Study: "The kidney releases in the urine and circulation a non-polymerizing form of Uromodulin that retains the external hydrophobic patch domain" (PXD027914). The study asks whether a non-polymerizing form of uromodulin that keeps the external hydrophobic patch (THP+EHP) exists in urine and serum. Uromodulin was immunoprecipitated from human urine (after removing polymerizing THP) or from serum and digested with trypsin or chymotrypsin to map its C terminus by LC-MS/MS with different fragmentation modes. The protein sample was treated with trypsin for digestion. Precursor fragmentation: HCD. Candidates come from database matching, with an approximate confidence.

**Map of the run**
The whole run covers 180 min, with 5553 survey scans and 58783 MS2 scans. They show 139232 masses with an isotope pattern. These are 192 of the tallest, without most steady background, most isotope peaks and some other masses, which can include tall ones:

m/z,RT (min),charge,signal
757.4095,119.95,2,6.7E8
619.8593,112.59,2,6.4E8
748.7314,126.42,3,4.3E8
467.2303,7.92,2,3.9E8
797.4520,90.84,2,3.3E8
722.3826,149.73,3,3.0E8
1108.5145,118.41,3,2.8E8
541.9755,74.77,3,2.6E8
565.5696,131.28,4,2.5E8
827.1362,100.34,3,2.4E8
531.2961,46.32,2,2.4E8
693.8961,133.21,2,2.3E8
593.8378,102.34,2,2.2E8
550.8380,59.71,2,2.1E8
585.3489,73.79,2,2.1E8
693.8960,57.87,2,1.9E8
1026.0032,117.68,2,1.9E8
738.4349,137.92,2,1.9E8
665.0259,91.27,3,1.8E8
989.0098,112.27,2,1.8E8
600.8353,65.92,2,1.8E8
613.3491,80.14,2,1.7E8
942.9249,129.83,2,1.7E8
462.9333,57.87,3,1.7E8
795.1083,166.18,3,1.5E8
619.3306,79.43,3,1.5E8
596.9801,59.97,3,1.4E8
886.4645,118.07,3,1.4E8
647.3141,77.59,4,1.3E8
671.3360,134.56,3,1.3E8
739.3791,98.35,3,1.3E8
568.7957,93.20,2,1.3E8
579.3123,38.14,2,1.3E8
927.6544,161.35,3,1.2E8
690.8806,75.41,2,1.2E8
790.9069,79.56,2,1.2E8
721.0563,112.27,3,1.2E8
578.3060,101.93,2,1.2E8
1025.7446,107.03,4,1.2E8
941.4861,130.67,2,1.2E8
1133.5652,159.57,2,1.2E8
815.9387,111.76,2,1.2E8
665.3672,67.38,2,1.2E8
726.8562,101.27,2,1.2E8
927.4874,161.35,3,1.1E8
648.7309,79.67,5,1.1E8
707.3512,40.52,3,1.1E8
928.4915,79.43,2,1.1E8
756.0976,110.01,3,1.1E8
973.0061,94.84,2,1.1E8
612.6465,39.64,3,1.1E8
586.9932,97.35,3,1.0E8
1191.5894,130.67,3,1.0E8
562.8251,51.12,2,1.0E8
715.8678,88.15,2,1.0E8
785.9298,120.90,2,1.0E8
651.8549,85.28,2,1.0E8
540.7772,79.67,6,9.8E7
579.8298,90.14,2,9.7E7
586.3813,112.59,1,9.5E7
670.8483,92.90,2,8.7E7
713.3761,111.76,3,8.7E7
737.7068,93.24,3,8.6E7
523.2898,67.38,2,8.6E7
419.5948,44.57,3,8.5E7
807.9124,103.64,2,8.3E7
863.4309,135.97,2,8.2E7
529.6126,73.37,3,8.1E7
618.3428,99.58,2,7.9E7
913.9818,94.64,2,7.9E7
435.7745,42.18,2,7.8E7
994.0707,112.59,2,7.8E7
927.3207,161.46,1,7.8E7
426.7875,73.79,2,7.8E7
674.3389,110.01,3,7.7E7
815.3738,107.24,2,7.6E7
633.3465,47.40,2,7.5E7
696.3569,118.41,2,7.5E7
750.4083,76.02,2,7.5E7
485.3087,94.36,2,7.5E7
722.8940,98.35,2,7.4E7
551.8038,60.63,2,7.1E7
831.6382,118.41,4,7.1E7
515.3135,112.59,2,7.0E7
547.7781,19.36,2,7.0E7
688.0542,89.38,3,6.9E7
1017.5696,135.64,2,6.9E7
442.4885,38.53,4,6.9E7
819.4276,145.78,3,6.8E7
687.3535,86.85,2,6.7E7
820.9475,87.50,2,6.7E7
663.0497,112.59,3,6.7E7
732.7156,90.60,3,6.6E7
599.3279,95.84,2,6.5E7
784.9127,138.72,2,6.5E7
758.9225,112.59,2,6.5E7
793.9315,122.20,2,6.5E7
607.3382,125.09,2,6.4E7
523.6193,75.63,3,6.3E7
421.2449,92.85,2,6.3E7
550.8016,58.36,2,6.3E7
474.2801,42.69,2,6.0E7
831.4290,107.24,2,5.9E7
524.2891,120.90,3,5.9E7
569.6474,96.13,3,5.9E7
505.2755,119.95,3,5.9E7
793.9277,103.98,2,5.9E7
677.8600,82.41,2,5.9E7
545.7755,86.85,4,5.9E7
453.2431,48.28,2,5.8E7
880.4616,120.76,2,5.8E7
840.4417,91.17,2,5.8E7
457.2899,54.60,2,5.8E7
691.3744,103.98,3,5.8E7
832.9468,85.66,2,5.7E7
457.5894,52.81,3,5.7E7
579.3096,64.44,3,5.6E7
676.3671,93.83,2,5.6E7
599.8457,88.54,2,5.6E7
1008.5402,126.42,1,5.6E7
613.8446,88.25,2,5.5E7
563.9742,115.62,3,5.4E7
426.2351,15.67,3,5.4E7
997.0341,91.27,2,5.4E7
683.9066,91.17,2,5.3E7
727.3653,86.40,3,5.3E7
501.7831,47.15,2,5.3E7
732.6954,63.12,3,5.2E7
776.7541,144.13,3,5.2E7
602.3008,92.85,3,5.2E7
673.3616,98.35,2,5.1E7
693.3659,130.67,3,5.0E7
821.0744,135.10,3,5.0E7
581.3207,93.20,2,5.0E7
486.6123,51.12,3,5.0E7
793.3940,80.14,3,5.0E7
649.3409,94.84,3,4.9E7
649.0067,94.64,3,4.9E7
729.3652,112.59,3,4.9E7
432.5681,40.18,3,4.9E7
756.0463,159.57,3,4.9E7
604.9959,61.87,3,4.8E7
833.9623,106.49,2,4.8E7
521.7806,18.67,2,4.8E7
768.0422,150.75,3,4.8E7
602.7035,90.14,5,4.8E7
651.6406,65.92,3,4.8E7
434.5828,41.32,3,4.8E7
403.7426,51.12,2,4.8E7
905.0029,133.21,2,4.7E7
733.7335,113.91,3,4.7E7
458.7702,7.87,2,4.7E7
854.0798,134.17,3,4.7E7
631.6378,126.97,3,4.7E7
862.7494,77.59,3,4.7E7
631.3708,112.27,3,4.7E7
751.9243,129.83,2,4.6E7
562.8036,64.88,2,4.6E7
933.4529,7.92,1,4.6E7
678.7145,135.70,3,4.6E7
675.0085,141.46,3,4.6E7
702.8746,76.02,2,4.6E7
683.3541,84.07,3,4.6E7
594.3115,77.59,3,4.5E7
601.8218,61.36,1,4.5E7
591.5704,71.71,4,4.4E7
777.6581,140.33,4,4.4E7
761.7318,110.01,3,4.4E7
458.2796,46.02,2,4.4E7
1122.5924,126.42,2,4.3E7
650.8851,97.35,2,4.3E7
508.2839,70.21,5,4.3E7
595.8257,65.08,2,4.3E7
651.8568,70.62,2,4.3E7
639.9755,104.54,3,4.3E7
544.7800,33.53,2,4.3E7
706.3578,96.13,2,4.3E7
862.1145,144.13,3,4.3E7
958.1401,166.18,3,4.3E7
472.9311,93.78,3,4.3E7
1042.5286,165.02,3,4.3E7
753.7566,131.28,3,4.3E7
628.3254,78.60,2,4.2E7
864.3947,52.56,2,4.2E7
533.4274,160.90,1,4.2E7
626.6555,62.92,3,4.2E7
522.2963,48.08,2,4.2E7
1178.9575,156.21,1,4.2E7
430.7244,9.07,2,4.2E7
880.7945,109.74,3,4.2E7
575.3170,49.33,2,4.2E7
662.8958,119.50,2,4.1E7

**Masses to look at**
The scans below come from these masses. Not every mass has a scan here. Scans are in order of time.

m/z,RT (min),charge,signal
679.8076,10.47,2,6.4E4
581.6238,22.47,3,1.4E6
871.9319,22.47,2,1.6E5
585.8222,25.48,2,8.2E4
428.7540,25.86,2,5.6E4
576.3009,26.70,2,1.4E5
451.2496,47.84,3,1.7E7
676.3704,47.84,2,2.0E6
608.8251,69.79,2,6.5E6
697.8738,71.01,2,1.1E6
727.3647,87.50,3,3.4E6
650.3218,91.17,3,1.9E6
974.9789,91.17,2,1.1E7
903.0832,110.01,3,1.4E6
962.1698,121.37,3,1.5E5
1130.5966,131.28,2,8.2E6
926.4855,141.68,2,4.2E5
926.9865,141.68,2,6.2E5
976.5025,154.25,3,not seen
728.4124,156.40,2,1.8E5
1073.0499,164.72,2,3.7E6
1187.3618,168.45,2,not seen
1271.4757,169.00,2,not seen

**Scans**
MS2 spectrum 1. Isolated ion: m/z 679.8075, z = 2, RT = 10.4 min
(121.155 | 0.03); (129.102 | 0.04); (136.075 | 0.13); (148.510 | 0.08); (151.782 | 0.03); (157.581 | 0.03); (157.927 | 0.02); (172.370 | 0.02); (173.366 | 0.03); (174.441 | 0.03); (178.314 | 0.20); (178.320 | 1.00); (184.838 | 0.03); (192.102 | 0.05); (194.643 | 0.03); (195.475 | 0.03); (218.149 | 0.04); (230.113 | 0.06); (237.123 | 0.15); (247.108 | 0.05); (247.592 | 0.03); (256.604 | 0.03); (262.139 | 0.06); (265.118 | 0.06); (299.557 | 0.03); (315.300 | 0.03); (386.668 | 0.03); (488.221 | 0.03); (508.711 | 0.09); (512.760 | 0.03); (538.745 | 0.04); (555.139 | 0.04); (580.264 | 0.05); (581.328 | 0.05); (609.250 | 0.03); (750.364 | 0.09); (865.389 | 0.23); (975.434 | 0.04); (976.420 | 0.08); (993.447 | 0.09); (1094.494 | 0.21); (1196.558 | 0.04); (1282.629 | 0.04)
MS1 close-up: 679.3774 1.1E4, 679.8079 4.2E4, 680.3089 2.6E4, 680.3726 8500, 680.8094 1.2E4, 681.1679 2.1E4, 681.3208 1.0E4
Best hit: YTTQDSNSTVDK 90%
Labelled peaks:
262.139	y2
750.364	y7
865.389	y8
993.447	y9
1094.494	y10
265.118	b2
609.250	b5
129.102	y1-H2O
975.434	y9-H2O
976.420	y9-NH3
488.221	y9-H2O++
538.745	y10-H2O++
247.108	b2-H2O
237.123	a2
136.075	Imm-Y

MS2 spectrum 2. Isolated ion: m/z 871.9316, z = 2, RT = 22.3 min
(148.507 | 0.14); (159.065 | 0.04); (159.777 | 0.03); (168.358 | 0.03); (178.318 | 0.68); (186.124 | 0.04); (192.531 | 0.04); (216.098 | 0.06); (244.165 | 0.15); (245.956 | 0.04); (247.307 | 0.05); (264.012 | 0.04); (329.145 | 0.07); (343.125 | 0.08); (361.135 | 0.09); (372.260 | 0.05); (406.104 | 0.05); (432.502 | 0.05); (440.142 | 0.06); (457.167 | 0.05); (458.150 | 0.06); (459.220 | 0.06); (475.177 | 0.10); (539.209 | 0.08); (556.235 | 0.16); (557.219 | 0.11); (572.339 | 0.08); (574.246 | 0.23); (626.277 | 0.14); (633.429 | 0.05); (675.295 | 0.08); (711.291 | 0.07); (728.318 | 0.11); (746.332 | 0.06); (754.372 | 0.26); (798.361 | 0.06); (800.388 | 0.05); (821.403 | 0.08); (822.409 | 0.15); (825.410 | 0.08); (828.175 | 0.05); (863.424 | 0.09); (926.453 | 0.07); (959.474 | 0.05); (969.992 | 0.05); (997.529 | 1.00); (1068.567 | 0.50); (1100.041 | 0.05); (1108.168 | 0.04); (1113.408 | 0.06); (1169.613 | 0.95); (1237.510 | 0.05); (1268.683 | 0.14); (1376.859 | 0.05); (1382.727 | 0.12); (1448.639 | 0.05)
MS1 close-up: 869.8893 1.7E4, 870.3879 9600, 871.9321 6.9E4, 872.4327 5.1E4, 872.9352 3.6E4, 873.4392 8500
Best hit: DSGTNVTAPAQEAEKPK 99%
Labelled peaks:
244.165	y2
372.260	y3
572.339	y5
997.529	y9
1068.567	y10
1169.613	y11
1268.683	y12
1382.727	y13
361.135	b4
475.177	b5
574.246	b6
675.295	b7
746.332	b8
343.125	b4-H2O
457.167	b5-H2O
458.150	b5-NH3
556.235	b6-H2O
557.219	b6-NH3
728.318	b8-H2O
863.424	prec-NH3++
216.098	int TN
329.145	int AQE
626.277	int PAQEAE

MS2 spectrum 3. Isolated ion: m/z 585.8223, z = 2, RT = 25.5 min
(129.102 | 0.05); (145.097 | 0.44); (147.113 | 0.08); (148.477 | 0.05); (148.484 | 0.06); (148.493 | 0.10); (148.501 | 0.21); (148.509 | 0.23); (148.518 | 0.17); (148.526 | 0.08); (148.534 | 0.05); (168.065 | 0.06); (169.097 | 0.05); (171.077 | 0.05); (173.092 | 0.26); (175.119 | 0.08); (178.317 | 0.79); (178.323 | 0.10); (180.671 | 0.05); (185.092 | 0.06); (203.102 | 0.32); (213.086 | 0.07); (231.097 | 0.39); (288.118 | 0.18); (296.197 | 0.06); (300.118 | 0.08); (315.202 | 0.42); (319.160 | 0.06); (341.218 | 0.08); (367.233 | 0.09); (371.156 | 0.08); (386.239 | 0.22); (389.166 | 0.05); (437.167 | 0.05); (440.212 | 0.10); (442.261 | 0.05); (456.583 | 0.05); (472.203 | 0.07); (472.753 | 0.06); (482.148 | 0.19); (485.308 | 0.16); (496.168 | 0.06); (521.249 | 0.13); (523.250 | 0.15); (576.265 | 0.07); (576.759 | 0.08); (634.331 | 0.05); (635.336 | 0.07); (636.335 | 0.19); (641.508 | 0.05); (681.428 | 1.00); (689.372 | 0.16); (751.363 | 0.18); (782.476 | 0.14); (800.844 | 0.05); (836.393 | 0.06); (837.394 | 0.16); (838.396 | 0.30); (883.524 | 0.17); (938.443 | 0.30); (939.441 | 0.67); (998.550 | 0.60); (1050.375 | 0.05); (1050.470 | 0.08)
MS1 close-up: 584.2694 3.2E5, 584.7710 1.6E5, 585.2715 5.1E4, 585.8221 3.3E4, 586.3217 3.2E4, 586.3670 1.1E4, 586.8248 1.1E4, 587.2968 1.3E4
Best hit: TADTTPVVAPAK 99%
Labelled peaks:
147.113	y1
315.202	y3
386.239	y4
485.308	y5
681.428	y7
341.218	y7++
782.476	y8
883.524	y9
442.261	y9++
998.550	y10
173.092	b2
288.118	b3
389.166	b4
129.102	y1-H2O
371.156	b4-H2O
472.203	b5-H2O
145.097	a2
296.197	int PVV
367.233	int PVVA

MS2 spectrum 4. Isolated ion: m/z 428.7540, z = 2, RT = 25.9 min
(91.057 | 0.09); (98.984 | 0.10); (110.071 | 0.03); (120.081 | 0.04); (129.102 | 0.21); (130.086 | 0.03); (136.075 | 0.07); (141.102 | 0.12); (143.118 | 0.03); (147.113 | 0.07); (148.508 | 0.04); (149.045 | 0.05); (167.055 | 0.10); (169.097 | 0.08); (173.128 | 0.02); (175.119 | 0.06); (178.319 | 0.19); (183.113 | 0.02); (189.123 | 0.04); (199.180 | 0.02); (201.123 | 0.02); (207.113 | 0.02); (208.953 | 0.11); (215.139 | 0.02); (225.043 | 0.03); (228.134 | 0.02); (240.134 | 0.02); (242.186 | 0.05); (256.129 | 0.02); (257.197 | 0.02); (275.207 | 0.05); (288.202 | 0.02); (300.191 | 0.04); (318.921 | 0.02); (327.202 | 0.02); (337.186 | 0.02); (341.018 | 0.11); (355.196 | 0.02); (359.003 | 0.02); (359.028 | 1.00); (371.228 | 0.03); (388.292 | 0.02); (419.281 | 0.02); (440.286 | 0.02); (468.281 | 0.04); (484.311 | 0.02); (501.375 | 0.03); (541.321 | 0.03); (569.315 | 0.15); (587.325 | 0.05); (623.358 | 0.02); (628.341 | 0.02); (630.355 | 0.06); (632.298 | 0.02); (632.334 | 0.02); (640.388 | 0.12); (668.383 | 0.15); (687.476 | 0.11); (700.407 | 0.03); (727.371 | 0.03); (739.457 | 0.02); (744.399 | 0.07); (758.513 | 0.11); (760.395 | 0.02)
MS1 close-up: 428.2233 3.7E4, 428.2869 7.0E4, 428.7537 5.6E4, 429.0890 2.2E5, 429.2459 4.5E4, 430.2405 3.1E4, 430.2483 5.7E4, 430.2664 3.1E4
Best hit: RLDPSLR 30%
Labelled peaks:
175.119	y1
288.202	y2
587.325	y5
700.407	y6
569.315	b5
228.134	y4-NH3++

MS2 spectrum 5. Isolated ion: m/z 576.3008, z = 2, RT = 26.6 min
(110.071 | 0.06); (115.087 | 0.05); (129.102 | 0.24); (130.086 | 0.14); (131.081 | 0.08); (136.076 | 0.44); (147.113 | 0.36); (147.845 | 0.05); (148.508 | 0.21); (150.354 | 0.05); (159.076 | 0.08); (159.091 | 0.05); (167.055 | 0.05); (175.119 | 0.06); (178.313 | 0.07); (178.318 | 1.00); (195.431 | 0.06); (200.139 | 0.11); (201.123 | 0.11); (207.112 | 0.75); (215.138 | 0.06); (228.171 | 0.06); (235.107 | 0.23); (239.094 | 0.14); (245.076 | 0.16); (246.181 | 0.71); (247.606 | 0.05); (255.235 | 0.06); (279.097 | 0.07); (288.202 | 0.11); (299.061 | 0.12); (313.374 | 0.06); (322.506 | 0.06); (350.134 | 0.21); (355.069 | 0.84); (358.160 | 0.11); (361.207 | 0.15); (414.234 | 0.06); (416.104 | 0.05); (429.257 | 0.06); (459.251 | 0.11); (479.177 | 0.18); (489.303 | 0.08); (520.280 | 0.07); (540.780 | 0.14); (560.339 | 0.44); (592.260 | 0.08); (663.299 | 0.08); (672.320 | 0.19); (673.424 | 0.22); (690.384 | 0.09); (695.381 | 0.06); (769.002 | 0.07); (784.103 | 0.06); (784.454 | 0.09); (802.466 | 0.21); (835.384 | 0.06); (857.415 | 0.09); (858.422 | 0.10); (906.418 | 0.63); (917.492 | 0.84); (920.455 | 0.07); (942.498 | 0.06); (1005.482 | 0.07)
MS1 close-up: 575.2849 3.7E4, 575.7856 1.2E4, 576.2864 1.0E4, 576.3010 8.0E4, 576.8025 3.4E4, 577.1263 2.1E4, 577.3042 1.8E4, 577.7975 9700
Best hit: AYDEIAKDVK 99%
Labelled peaks:
147.113	y1
246.181	y2
361.207	y3
489.303	y4
560.339	y5
673.424	y6
802.466	y7
917.492	y8
459.251	y8++
540.780	y9++
235.107	b2
350.134	b3
479.177	b4
592.260	b5
663.299	b6
906.418	b8
1005.482	b9
129.102	y1-H2O
130.086	y1-NH3
228.171	y2-H2O
784.454	y7-H2O
207.112	a2
200.139	int AK
245.076	int DE
279.097	int YD
358.160	int DEI
414.234	int AKDV
136.076	Imm-Y

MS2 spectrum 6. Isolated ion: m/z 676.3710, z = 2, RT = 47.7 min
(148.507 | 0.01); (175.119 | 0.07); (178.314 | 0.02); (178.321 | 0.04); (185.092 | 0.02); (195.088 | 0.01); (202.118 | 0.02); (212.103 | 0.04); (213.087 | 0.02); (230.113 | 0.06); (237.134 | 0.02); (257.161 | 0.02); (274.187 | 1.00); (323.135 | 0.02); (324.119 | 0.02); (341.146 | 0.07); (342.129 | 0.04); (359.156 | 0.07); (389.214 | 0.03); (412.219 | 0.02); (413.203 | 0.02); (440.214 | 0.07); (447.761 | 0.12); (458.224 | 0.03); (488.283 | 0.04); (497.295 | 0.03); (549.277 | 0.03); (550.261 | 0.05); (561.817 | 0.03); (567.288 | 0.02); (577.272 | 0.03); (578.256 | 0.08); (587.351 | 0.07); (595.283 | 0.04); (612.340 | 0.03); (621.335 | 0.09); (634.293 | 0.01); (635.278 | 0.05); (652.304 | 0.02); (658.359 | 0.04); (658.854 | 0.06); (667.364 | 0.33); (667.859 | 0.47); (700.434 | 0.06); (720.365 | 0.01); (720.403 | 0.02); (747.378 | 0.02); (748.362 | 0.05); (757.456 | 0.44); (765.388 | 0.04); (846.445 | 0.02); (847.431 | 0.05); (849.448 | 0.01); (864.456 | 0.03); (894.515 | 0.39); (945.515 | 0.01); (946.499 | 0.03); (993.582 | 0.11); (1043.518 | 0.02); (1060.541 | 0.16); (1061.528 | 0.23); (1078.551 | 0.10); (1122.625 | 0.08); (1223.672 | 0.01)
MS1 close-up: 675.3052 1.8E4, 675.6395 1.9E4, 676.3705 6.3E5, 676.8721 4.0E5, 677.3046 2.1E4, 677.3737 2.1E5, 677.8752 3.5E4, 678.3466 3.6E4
Best hit: QTEVHGLVVDVR 99%
Labelled peaks:
175.119	y1
274.187	y2
389.214	y3
488.283	y4
587.351	y5
700.434	y6
757.456	y7
894.515	y8
447.761	y8++
993.582	y9
497.295	y9++
1122.625	y10
561.817	y10++
1223.672	y11
612.340	y11++
230.113	b2
359.156	b3
458.224	b4
595.283	b5
652.304	b6
765.388	b7
864.456	b8
1078.551	b10
257.161	y2-NH3
212.103	b2-H2O
213.087	b2-NH3
341.146	b3-H2O
342.129	b3-NH3
440.214	b4-H2O
577.272	b5-H2O
578.256	b5-NH3
634.293	b6-H2O
635.278	b6-NH3
747.378	b7-H2O
748.362	b7-NH3
846.445	b8-H2O
847.431	b8-NH3
945.515	b9-H2O
946.499	b9-NH3
1060.541	b10-H2O
1061.528	b10-NH3
202.118	a2
567.288	a5
667.364	prec-H2O++
667.859	prec-NH3++
195.088	int HG
237.134	int VH

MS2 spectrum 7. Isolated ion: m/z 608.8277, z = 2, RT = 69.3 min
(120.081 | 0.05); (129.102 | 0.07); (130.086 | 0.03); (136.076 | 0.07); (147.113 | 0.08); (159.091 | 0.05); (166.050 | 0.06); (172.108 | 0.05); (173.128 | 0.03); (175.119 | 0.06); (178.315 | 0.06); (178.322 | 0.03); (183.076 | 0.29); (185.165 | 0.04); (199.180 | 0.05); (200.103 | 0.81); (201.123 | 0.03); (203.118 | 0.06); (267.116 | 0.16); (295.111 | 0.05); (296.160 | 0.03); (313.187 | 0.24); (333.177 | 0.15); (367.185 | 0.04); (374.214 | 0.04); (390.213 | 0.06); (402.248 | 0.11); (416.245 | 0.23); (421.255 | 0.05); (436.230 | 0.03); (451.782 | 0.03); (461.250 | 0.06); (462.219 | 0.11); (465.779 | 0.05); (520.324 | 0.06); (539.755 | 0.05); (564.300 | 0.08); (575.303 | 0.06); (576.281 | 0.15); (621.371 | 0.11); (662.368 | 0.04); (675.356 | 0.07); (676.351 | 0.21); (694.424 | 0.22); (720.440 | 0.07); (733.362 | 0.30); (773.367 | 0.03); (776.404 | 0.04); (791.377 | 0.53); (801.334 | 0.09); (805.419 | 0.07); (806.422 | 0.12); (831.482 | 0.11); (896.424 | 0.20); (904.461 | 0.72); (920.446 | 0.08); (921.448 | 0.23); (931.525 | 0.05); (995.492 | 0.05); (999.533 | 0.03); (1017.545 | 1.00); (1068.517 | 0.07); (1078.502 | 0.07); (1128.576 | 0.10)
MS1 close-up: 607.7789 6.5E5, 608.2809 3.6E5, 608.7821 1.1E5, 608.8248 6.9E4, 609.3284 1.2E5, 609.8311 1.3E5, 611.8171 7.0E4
Best hit: AQLLDTLEGEK 99%
Labelled peaks:
147.113	y1
333.177	y3
462.219	y4
575.303	y5
676.351	y6
791.377	y7
904.461	y8
1017.545	y9
200.103	b2
313.187	b3
129.102	y1-H2O
130.086	y1-NH3
773.367	y7-H2O
999.533	y9-H2O
1128.576	y10-NH3
564.300	y10-H2O++
183.076	b2-NH3
296.160	b3-NH3
172.108	a2

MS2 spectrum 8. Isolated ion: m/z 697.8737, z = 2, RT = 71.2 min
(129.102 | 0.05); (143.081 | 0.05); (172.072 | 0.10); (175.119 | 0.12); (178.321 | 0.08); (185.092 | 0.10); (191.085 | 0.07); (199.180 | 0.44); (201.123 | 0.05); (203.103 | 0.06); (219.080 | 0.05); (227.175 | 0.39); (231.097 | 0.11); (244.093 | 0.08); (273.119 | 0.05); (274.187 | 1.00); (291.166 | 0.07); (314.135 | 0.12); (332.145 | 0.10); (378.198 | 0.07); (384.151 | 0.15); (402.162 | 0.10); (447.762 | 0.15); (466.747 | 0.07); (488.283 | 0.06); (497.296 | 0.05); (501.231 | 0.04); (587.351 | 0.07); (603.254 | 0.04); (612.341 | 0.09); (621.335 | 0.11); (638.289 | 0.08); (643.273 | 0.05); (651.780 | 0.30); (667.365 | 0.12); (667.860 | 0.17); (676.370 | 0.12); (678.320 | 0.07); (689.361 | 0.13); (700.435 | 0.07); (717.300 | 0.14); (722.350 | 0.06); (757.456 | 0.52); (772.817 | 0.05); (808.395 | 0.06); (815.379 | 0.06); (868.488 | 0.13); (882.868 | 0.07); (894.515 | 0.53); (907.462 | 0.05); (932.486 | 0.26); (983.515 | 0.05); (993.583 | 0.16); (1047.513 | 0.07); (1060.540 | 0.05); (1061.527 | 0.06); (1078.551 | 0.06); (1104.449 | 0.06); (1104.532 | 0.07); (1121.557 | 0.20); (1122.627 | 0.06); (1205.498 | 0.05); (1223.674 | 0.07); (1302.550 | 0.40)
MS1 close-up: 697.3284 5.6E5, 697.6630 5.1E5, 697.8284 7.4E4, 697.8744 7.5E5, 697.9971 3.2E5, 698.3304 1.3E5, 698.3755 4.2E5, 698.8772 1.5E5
Compared with scan 6, the neutral mass is about 43.01 Da heavier. The peaks in common include scan 6's y7, y8, y8++, y9, y9++, y10, y11 and y11++. Shifted by that mass: that scan's b2 to 273.119, b3 to 402.162, b4 to 501.231, b5 to 638.289, b7 to 808.395.
Best hit: (carb)-QTEVHGLVVDVR 85%
Labelled peaks:
175.119	y1
274.187	y2
488.283	y4
587.351	y5
700.435	y6
757.456	y7
894.515	y8
447.762	y8++
993.583	y9
497.296	y9++
1122.627	y10
1223.674	y11
612.341	y11++
172.072	b1
273.119	b2
402.162	b3
501.231	b4
638.289	b5
808.395	b7
907.462	b8
1121.557	b10
384.151	b3-H2O
1104.532	b10-NH3
689.361	prec-NH3++
203.103	int TE-CO
231.097	int TE

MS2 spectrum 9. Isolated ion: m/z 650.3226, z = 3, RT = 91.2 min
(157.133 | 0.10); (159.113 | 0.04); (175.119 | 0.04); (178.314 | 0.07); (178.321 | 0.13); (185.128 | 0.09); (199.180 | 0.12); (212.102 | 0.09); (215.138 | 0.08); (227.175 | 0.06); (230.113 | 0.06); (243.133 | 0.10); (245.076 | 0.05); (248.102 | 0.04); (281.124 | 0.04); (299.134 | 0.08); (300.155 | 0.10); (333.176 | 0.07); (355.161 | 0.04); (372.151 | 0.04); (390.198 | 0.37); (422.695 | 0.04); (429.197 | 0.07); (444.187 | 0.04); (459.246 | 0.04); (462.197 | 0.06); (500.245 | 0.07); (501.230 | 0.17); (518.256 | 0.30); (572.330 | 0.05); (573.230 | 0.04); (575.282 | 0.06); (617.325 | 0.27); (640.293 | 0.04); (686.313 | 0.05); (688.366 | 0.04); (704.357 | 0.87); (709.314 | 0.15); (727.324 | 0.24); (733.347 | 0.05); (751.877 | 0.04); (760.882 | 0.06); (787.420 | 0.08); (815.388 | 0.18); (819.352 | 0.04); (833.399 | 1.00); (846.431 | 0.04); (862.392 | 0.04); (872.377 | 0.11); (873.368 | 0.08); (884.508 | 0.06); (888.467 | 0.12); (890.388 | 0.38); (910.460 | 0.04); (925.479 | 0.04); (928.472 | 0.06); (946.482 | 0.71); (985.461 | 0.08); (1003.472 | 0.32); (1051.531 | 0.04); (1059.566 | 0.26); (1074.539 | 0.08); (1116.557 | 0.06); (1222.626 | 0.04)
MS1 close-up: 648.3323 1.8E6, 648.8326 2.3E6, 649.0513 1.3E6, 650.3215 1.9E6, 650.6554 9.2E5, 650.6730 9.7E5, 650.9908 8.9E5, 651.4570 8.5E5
Best hit: LADEPNSYLLESVQGGEK 99%
Labelled peaks:
333.176	y3
390.198	y4
518.256	y5
617.325	y6
704.357	y7
833.399	y8
946.482	y9
1059.566	y10
1222.626	y11
760.882	y14++
185.128	b2
300.155	b3
429.197	b4
640.293	b6
727.324	b7
890.388	b8
1003.472	b9
1116.557	b10
500.245	y5-H2O
501.230	y5-NH3
815.388	y8-H2O
928.472	y9-H2O
751.877	y14-H2O++
709.314	b7-H2O
872.377	b8-H2O
873.368	b8-NH3
985.461	b9-H2O
157.133	a2
862.392	a8
199.180	int LL-CO
212.102	int PN
215.138	int LE-CO
227.175	int LL
243.133	int LE
245.076	int DE
281.124	int PNS-H2O
299.134	int PNS
372.151	int QGGE
462.197	int PNSY
575.282	int PNSYL
688.366	int PNSYLL

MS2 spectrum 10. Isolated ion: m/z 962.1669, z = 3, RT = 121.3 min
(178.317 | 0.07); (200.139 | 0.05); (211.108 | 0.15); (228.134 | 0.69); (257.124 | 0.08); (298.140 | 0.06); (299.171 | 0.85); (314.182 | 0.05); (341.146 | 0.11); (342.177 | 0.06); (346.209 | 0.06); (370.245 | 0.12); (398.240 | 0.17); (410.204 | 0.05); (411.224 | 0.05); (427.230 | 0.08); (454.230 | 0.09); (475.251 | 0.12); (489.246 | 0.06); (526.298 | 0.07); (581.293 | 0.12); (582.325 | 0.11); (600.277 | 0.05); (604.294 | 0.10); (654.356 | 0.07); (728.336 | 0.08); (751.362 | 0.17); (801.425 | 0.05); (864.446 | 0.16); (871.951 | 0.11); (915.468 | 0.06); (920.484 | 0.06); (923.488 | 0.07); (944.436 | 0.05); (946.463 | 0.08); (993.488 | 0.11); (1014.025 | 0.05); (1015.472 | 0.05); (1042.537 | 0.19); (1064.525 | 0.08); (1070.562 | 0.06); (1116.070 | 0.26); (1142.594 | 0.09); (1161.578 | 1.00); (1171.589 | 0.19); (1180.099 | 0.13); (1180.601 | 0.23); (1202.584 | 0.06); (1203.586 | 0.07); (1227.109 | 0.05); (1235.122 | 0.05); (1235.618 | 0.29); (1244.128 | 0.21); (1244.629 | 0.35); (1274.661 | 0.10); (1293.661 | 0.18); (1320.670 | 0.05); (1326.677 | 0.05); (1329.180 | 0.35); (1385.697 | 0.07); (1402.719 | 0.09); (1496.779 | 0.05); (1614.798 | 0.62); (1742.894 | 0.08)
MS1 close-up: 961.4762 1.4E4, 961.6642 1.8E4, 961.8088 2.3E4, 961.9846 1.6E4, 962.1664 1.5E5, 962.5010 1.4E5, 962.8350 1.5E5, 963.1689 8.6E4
Best hit: VQAVQQFGGNIKPDQLPAELFEEQAK 99%
Labelled peaks:
346.209	y3
475.251	y4
604.294	y5
751.362	y6
864.446	y7
993.488	y8
1064.525	y9
1161.578	y10
581.293	y10++
1274.661	y11
1402.719	y12
1614.798	y14
1742.894	y15
871.951	y15++
1014.025	y18++
1042.537	y19++
1116.070	y20++
1180.099	y21++
1244.128	y22++
1293.661	y23++
1329.180	y24++
228.134	b2
299.171	b3
398.240	b4
526.298	b5
654.356	b6
801.425	b7
915.468	b9
1142.594	b11
1385.697	y12-NH3
1171.589	y21-NH3++
1235.122	y22-H2O++
1235.618	y22-NH3++
1320.670	y24-NH3++
211.108	b2-NH3
200.139	a2
370.245	a4
257.124	int QQ
298.140	int PAE
341.146	int PDQ
342.177	int GGNI
411.224	int LPAE
427.230	int QAVQ
454.230	int PDQL
1180.601	y21++ isotope
1244.629	y22++ isotope

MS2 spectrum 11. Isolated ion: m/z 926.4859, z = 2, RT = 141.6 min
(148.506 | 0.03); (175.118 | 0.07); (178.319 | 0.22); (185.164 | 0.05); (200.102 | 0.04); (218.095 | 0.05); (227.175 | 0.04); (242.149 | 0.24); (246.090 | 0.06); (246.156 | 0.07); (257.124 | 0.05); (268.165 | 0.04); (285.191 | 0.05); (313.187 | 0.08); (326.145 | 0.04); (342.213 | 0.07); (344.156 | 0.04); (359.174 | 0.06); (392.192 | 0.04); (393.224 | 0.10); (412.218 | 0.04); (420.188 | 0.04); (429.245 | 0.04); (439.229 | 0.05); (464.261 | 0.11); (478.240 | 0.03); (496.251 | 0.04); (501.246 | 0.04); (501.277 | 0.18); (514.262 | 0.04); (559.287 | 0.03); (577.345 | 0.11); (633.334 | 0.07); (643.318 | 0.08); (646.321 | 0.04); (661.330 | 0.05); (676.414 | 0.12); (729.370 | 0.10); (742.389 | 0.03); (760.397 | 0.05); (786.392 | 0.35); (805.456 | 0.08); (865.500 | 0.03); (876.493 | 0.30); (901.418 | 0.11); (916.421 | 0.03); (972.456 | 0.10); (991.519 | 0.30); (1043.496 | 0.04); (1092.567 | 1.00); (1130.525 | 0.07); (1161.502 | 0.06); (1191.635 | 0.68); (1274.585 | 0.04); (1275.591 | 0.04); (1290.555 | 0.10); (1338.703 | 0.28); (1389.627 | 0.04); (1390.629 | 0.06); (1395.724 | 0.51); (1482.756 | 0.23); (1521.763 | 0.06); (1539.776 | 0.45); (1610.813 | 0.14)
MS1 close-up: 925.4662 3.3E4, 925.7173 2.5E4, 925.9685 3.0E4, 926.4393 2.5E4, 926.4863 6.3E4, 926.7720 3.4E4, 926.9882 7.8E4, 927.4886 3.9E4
Best hit: AGIAGSGFVTDAEVLAFAR 99%
Labelled peaks:
175.118	y1
246.156	y2
393.224	y3
464.261	y4
577.345	y5
676.414	y6
805.456	y7
876.493	y8
991.519	y9
1092.567	y10
1191.635	y11
1338.703	y12
1395.724	y13
1482.756	y14
1539.776	y15
1610.813	y16
242.149	b3
313.187	b4
514.262	b7
661.330	b8
760.397	b9
1521.763	y15-H2O
439.229	b6-H2O
496.251	b7-H2O
643.318	b8-H2O
742.389	b9-H2O
285.191	a4
633.334	a8
Probable second peptide in the scan: NMITGAAQMDGAILVC(cam)SAADGPMPQTR (3+), giving b2 246.090, b3 359.174, y4 501.277, y6 729.370, y7 786.392, y8 901.418, y9 972.456, y10 1043.496, y11 1130.525, b12 1161.502, b13 1274.585, y12 1290.555, y13 1389.627

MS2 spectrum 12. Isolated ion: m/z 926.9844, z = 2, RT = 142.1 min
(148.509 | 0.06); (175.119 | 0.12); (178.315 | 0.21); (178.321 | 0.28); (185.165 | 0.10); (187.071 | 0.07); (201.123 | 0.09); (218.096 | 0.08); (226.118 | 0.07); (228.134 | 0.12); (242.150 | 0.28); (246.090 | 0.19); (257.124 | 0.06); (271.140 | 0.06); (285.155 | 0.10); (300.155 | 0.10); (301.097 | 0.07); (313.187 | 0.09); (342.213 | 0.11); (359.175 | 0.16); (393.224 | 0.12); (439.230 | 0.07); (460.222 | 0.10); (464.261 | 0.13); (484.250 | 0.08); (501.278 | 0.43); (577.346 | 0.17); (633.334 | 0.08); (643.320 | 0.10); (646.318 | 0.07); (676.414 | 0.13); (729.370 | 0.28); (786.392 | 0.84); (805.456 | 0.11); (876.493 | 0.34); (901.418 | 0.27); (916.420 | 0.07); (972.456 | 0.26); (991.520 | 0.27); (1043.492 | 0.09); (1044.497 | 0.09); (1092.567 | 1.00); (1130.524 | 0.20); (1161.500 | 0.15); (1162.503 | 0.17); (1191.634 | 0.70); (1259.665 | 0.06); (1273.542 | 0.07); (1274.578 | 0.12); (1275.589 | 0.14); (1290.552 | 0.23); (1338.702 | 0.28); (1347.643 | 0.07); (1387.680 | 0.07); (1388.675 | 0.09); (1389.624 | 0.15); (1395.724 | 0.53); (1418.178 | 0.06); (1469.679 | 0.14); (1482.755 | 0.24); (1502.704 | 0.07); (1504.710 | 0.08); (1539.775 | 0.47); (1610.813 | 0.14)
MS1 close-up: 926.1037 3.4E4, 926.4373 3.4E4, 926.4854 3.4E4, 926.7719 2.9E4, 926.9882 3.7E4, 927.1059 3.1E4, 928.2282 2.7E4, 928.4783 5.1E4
Best hit: AGIAGSGFVTDAEVLAFAR selected as M+1 99%
Labelled peaks:
175.119	y1
393.224	y3
464.261	y4
577.346	y5
676.414	y6
805.456	y7
876.493	y8
991.520	y9
1092.567	y10
1191.634	y11
1338.702	y12
1395.724	y13
1482.755	y14
1539.775	y15
1610.813	y16
242.150	b3
313.187	b4
439.230	b6-H2O
643.320	b8-H2O
187.071	int DA
201.123	int VT
300.155	int AEV

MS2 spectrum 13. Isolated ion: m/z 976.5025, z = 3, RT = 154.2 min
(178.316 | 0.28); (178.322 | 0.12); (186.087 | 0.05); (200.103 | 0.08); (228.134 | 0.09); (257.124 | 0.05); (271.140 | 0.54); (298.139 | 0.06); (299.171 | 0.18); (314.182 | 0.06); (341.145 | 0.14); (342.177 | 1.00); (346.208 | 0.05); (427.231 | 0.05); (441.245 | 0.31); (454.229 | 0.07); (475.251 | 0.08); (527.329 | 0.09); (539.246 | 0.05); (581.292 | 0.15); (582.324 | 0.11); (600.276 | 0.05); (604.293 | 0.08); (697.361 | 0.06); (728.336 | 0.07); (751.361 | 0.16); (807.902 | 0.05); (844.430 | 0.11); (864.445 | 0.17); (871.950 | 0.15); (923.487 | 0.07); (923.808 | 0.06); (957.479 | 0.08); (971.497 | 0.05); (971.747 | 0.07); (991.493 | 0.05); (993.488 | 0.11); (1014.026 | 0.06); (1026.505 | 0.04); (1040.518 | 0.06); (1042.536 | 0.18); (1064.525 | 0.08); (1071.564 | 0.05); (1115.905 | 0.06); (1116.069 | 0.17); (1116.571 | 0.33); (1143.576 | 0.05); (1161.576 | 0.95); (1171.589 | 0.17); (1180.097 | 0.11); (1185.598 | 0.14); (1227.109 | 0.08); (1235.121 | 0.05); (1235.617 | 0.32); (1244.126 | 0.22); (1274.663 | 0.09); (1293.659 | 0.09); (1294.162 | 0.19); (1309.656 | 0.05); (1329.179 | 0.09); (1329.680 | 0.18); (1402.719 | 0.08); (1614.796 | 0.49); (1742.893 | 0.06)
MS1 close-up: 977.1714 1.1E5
Relative to scan 10, this peptide measures about 43.01 Da heavier. Shared peaks include that scan's y15++, y18++, y19++, y20++, y21++, y22++, y23++ and y24++. Shifted by that mass: scan 10's b2 to 271.140, b3 to 342.177, b4 to 441.245, b6 to 697.361, b7 to 844.430.
Best hit: (carb)-VQAVQQFGGNIKPDQLPAELFEEQAK 85%
Labelled peaks:
346.208	y3
475.251	y4
604.293	y5
751.361	y6
864.445	y7
993.488	y8
1064.525	y9
1161.576	y10
581.292	y10++
1274.663	y11
1402.719	y12
1614.796	y14
807.902	y14++
1742.893	y15
871.950	y15++
1014.026	y18++
1042.536	y19++
1116.069	y20++
1180.097	y21++
1244.126	y22++
1293.659	y23++
1329.179	y24++
271.140	b2
342.177	b3
441.245	b4
697.361	b6
844.430	b7
1185.598	b11
1143.576	y10-H2O
1171.589	y21-NH3++
1235.121	y22-H2O++
1235.617	y22-NH3++
923.487	b17-H2O++
314.182	a3
200.103	int QA
228.134	int VQ
257.124	int QQ
298.139	int PAE
299.171	int QAV
341.145	int PDQ
427.231	int QAVQ
454.229	int PDQL
1116.571	y20++ isotope
1294.162	y23++ isotope
1329.680	y24++ isotope

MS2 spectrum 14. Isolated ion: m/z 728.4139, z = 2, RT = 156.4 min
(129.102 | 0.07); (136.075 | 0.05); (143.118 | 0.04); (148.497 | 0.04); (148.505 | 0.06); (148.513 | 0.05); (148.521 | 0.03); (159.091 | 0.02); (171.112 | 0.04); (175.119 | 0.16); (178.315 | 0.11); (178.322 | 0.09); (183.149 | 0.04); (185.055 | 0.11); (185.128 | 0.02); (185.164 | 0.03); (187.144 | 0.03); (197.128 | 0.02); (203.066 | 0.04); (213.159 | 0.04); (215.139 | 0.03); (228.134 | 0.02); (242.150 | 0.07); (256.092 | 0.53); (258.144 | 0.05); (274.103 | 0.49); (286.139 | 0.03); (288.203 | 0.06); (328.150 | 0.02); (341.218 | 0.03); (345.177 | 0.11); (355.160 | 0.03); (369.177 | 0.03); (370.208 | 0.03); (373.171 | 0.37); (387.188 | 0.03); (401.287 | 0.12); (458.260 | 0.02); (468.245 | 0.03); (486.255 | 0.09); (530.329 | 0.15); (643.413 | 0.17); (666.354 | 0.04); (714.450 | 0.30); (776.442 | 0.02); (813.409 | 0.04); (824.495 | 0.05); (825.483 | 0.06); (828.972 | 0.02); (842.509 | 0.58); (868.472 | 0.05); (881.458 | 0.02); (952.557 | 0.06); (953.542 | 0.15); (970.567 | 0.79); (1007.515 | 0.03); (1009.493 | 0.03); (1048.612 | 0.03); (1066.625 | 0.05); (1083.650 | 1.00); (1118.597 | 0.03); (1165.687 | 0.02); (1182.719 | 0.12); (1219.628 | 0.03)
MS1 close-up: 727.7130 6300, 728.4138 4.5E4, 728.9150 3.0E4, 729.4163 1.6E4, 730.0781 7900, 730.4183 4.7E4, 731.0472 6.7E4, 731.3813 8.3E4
Best hit: DSAVLQQALELLR 99%
Labelled peaks:
175.119	y1
288.203	y2
401.287	y3
530.329	y4
643.413	y5
714.450	y6
842.509	y7
970.567	y8
1083.650	y9
1182.719	y10
203.066	b2
274.103	b3
373.171	b4
486.255	b5
813.409	b8
824.495	y7-H2O
825.483	y7-NH3
952.557	y8-H2O
953.542	y8-NH3
1066.625	y9-NH3
1165.687	y10-NH3
185.055	b2-H2O
256.092	b3-H2O
355.160	b4-H2O
468.245	b5-H2O
345.177	a4
458.260	a5
143.118	int AV-CO
171.112	int AV
185.128	int AL
185.164	int VL-CO
213.159	int VL
242.150	int LQ
258.144	int SAV
341.218	int VLQ
370.208	int LQQ

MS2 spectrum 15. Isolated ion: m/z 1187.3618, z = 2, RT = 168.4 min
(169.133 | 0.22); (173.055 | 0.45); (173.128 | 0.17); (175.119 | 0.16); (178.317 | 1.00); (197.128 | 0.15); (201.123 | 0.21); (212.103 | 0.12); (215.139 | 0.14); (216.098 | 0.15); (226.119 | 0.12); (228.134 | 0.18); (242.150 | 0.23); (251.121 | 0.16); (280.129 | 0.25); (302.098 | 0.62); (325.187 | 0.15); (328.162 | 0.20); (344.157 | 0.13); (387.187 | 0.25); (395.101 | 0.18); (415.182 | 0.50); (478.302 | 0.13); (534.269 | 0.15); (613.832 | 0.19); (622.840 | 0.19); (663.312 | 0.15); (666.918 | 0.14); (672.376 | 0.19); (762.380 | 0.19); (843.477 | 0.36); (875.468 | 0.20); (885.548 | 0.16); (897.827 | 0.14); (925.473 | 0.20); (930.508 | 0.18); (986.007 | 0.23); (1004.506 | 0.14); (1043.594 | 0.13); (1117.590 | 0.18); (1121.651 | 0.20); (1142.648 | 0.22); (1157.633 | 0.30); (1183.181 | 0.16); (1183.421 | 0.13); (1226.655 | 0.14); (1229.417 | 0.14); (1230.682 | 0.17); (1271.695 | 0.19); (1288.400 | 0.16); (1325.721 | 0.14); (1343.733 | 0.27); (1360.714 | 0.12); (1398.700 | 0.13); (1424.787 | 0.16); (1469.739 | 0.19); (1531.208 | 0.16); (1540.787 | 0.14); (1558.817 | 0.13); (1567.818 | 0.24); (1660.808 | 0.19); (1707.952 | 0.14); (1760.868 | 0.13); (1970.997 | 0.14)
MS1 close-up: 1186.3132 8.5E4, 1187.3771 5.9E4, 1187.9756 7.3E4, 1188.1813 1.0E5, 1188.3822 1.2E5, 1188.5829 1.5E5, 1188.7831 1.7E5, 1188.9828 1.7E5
Best hit: not identified

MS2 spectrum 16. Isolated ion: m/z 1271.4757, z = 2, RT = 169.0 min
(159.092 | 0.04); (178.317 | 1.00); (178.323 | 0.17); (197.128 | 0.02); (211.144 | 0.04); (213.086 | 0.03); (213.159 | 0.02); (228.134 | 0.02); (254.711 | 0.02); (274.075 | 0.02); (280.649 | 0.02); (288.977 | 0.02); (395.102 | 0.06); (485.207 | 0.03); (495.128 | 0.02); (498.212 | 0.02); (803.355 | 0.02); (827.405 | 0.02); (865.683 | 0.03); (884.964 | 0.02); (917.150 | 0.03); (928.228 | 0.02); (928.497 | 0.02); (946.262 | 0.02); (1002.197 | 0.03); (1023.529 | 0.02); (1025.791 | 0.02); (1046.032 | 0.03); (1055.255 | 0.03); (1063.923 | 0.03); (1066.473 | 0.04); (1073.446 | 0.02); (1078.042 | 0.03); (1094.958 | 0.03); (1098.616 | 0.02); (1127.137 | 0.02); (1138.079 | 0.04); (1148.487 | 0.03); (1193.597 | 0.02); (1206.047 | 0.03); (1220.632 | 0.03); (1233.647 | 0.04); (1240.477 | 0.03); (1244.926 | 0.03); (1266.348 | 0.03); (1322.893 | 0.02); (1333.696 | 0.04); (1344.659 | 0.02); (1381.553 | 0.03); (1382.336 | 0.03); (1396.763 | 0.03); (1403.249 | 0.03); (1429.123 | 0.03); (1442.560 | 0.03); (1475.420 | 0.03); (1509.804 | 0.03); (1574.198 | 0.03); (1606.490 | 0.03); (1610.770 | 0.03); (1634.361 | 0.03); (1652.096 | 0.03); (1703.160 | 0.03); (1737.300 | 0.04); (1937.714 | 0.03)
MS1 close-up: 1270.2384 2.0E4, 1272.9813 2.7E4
Best hit: not identified

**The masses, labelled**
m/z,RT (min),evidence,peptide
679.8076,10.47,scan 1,YTTQDSNSTVDK
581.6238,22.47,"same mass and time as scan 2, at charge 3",DSGTNVTAPAQEAEKPK
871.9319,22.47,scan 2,DSGTNVTAPAQEAEKPK
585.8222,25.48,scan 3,TADTTPVVAPAK
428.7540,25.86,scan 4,RLDPSLR (only a guess)
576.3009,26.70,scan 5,AYDEIAKDVK
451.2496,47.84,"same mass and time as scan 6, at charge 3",QTEVHGLVVDVR
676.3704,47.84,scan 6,QTEVHGLVVDVR
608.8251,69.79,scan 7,AQLLDTLEGEK
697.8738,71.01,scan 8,(carb)-QTEVHGLVVDVR
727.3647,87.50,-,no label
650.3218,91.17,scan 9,LADEPNSYLLESVQGGEK
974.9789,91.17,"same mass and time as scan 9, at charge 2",LADEPNSYLLESVQGGEK
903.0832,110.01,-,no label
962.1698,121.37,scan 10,VQAVQQFGGNIKPDQLPAELFEEQAK
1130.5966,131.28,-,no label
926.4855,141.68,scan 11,AGIAGSGFVTDAEVLAFAR
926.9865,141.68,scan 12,AGIAGSGFVTDAEVLAFAR selected as M+1
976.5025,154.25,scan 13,(carb)-VQAVQQFGGNIKPDQLPAELFEEQAK
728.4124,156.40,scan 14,DSAVLQQALELLR
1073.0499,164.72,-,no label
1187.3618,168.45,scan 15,no label
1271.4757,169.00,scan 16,no label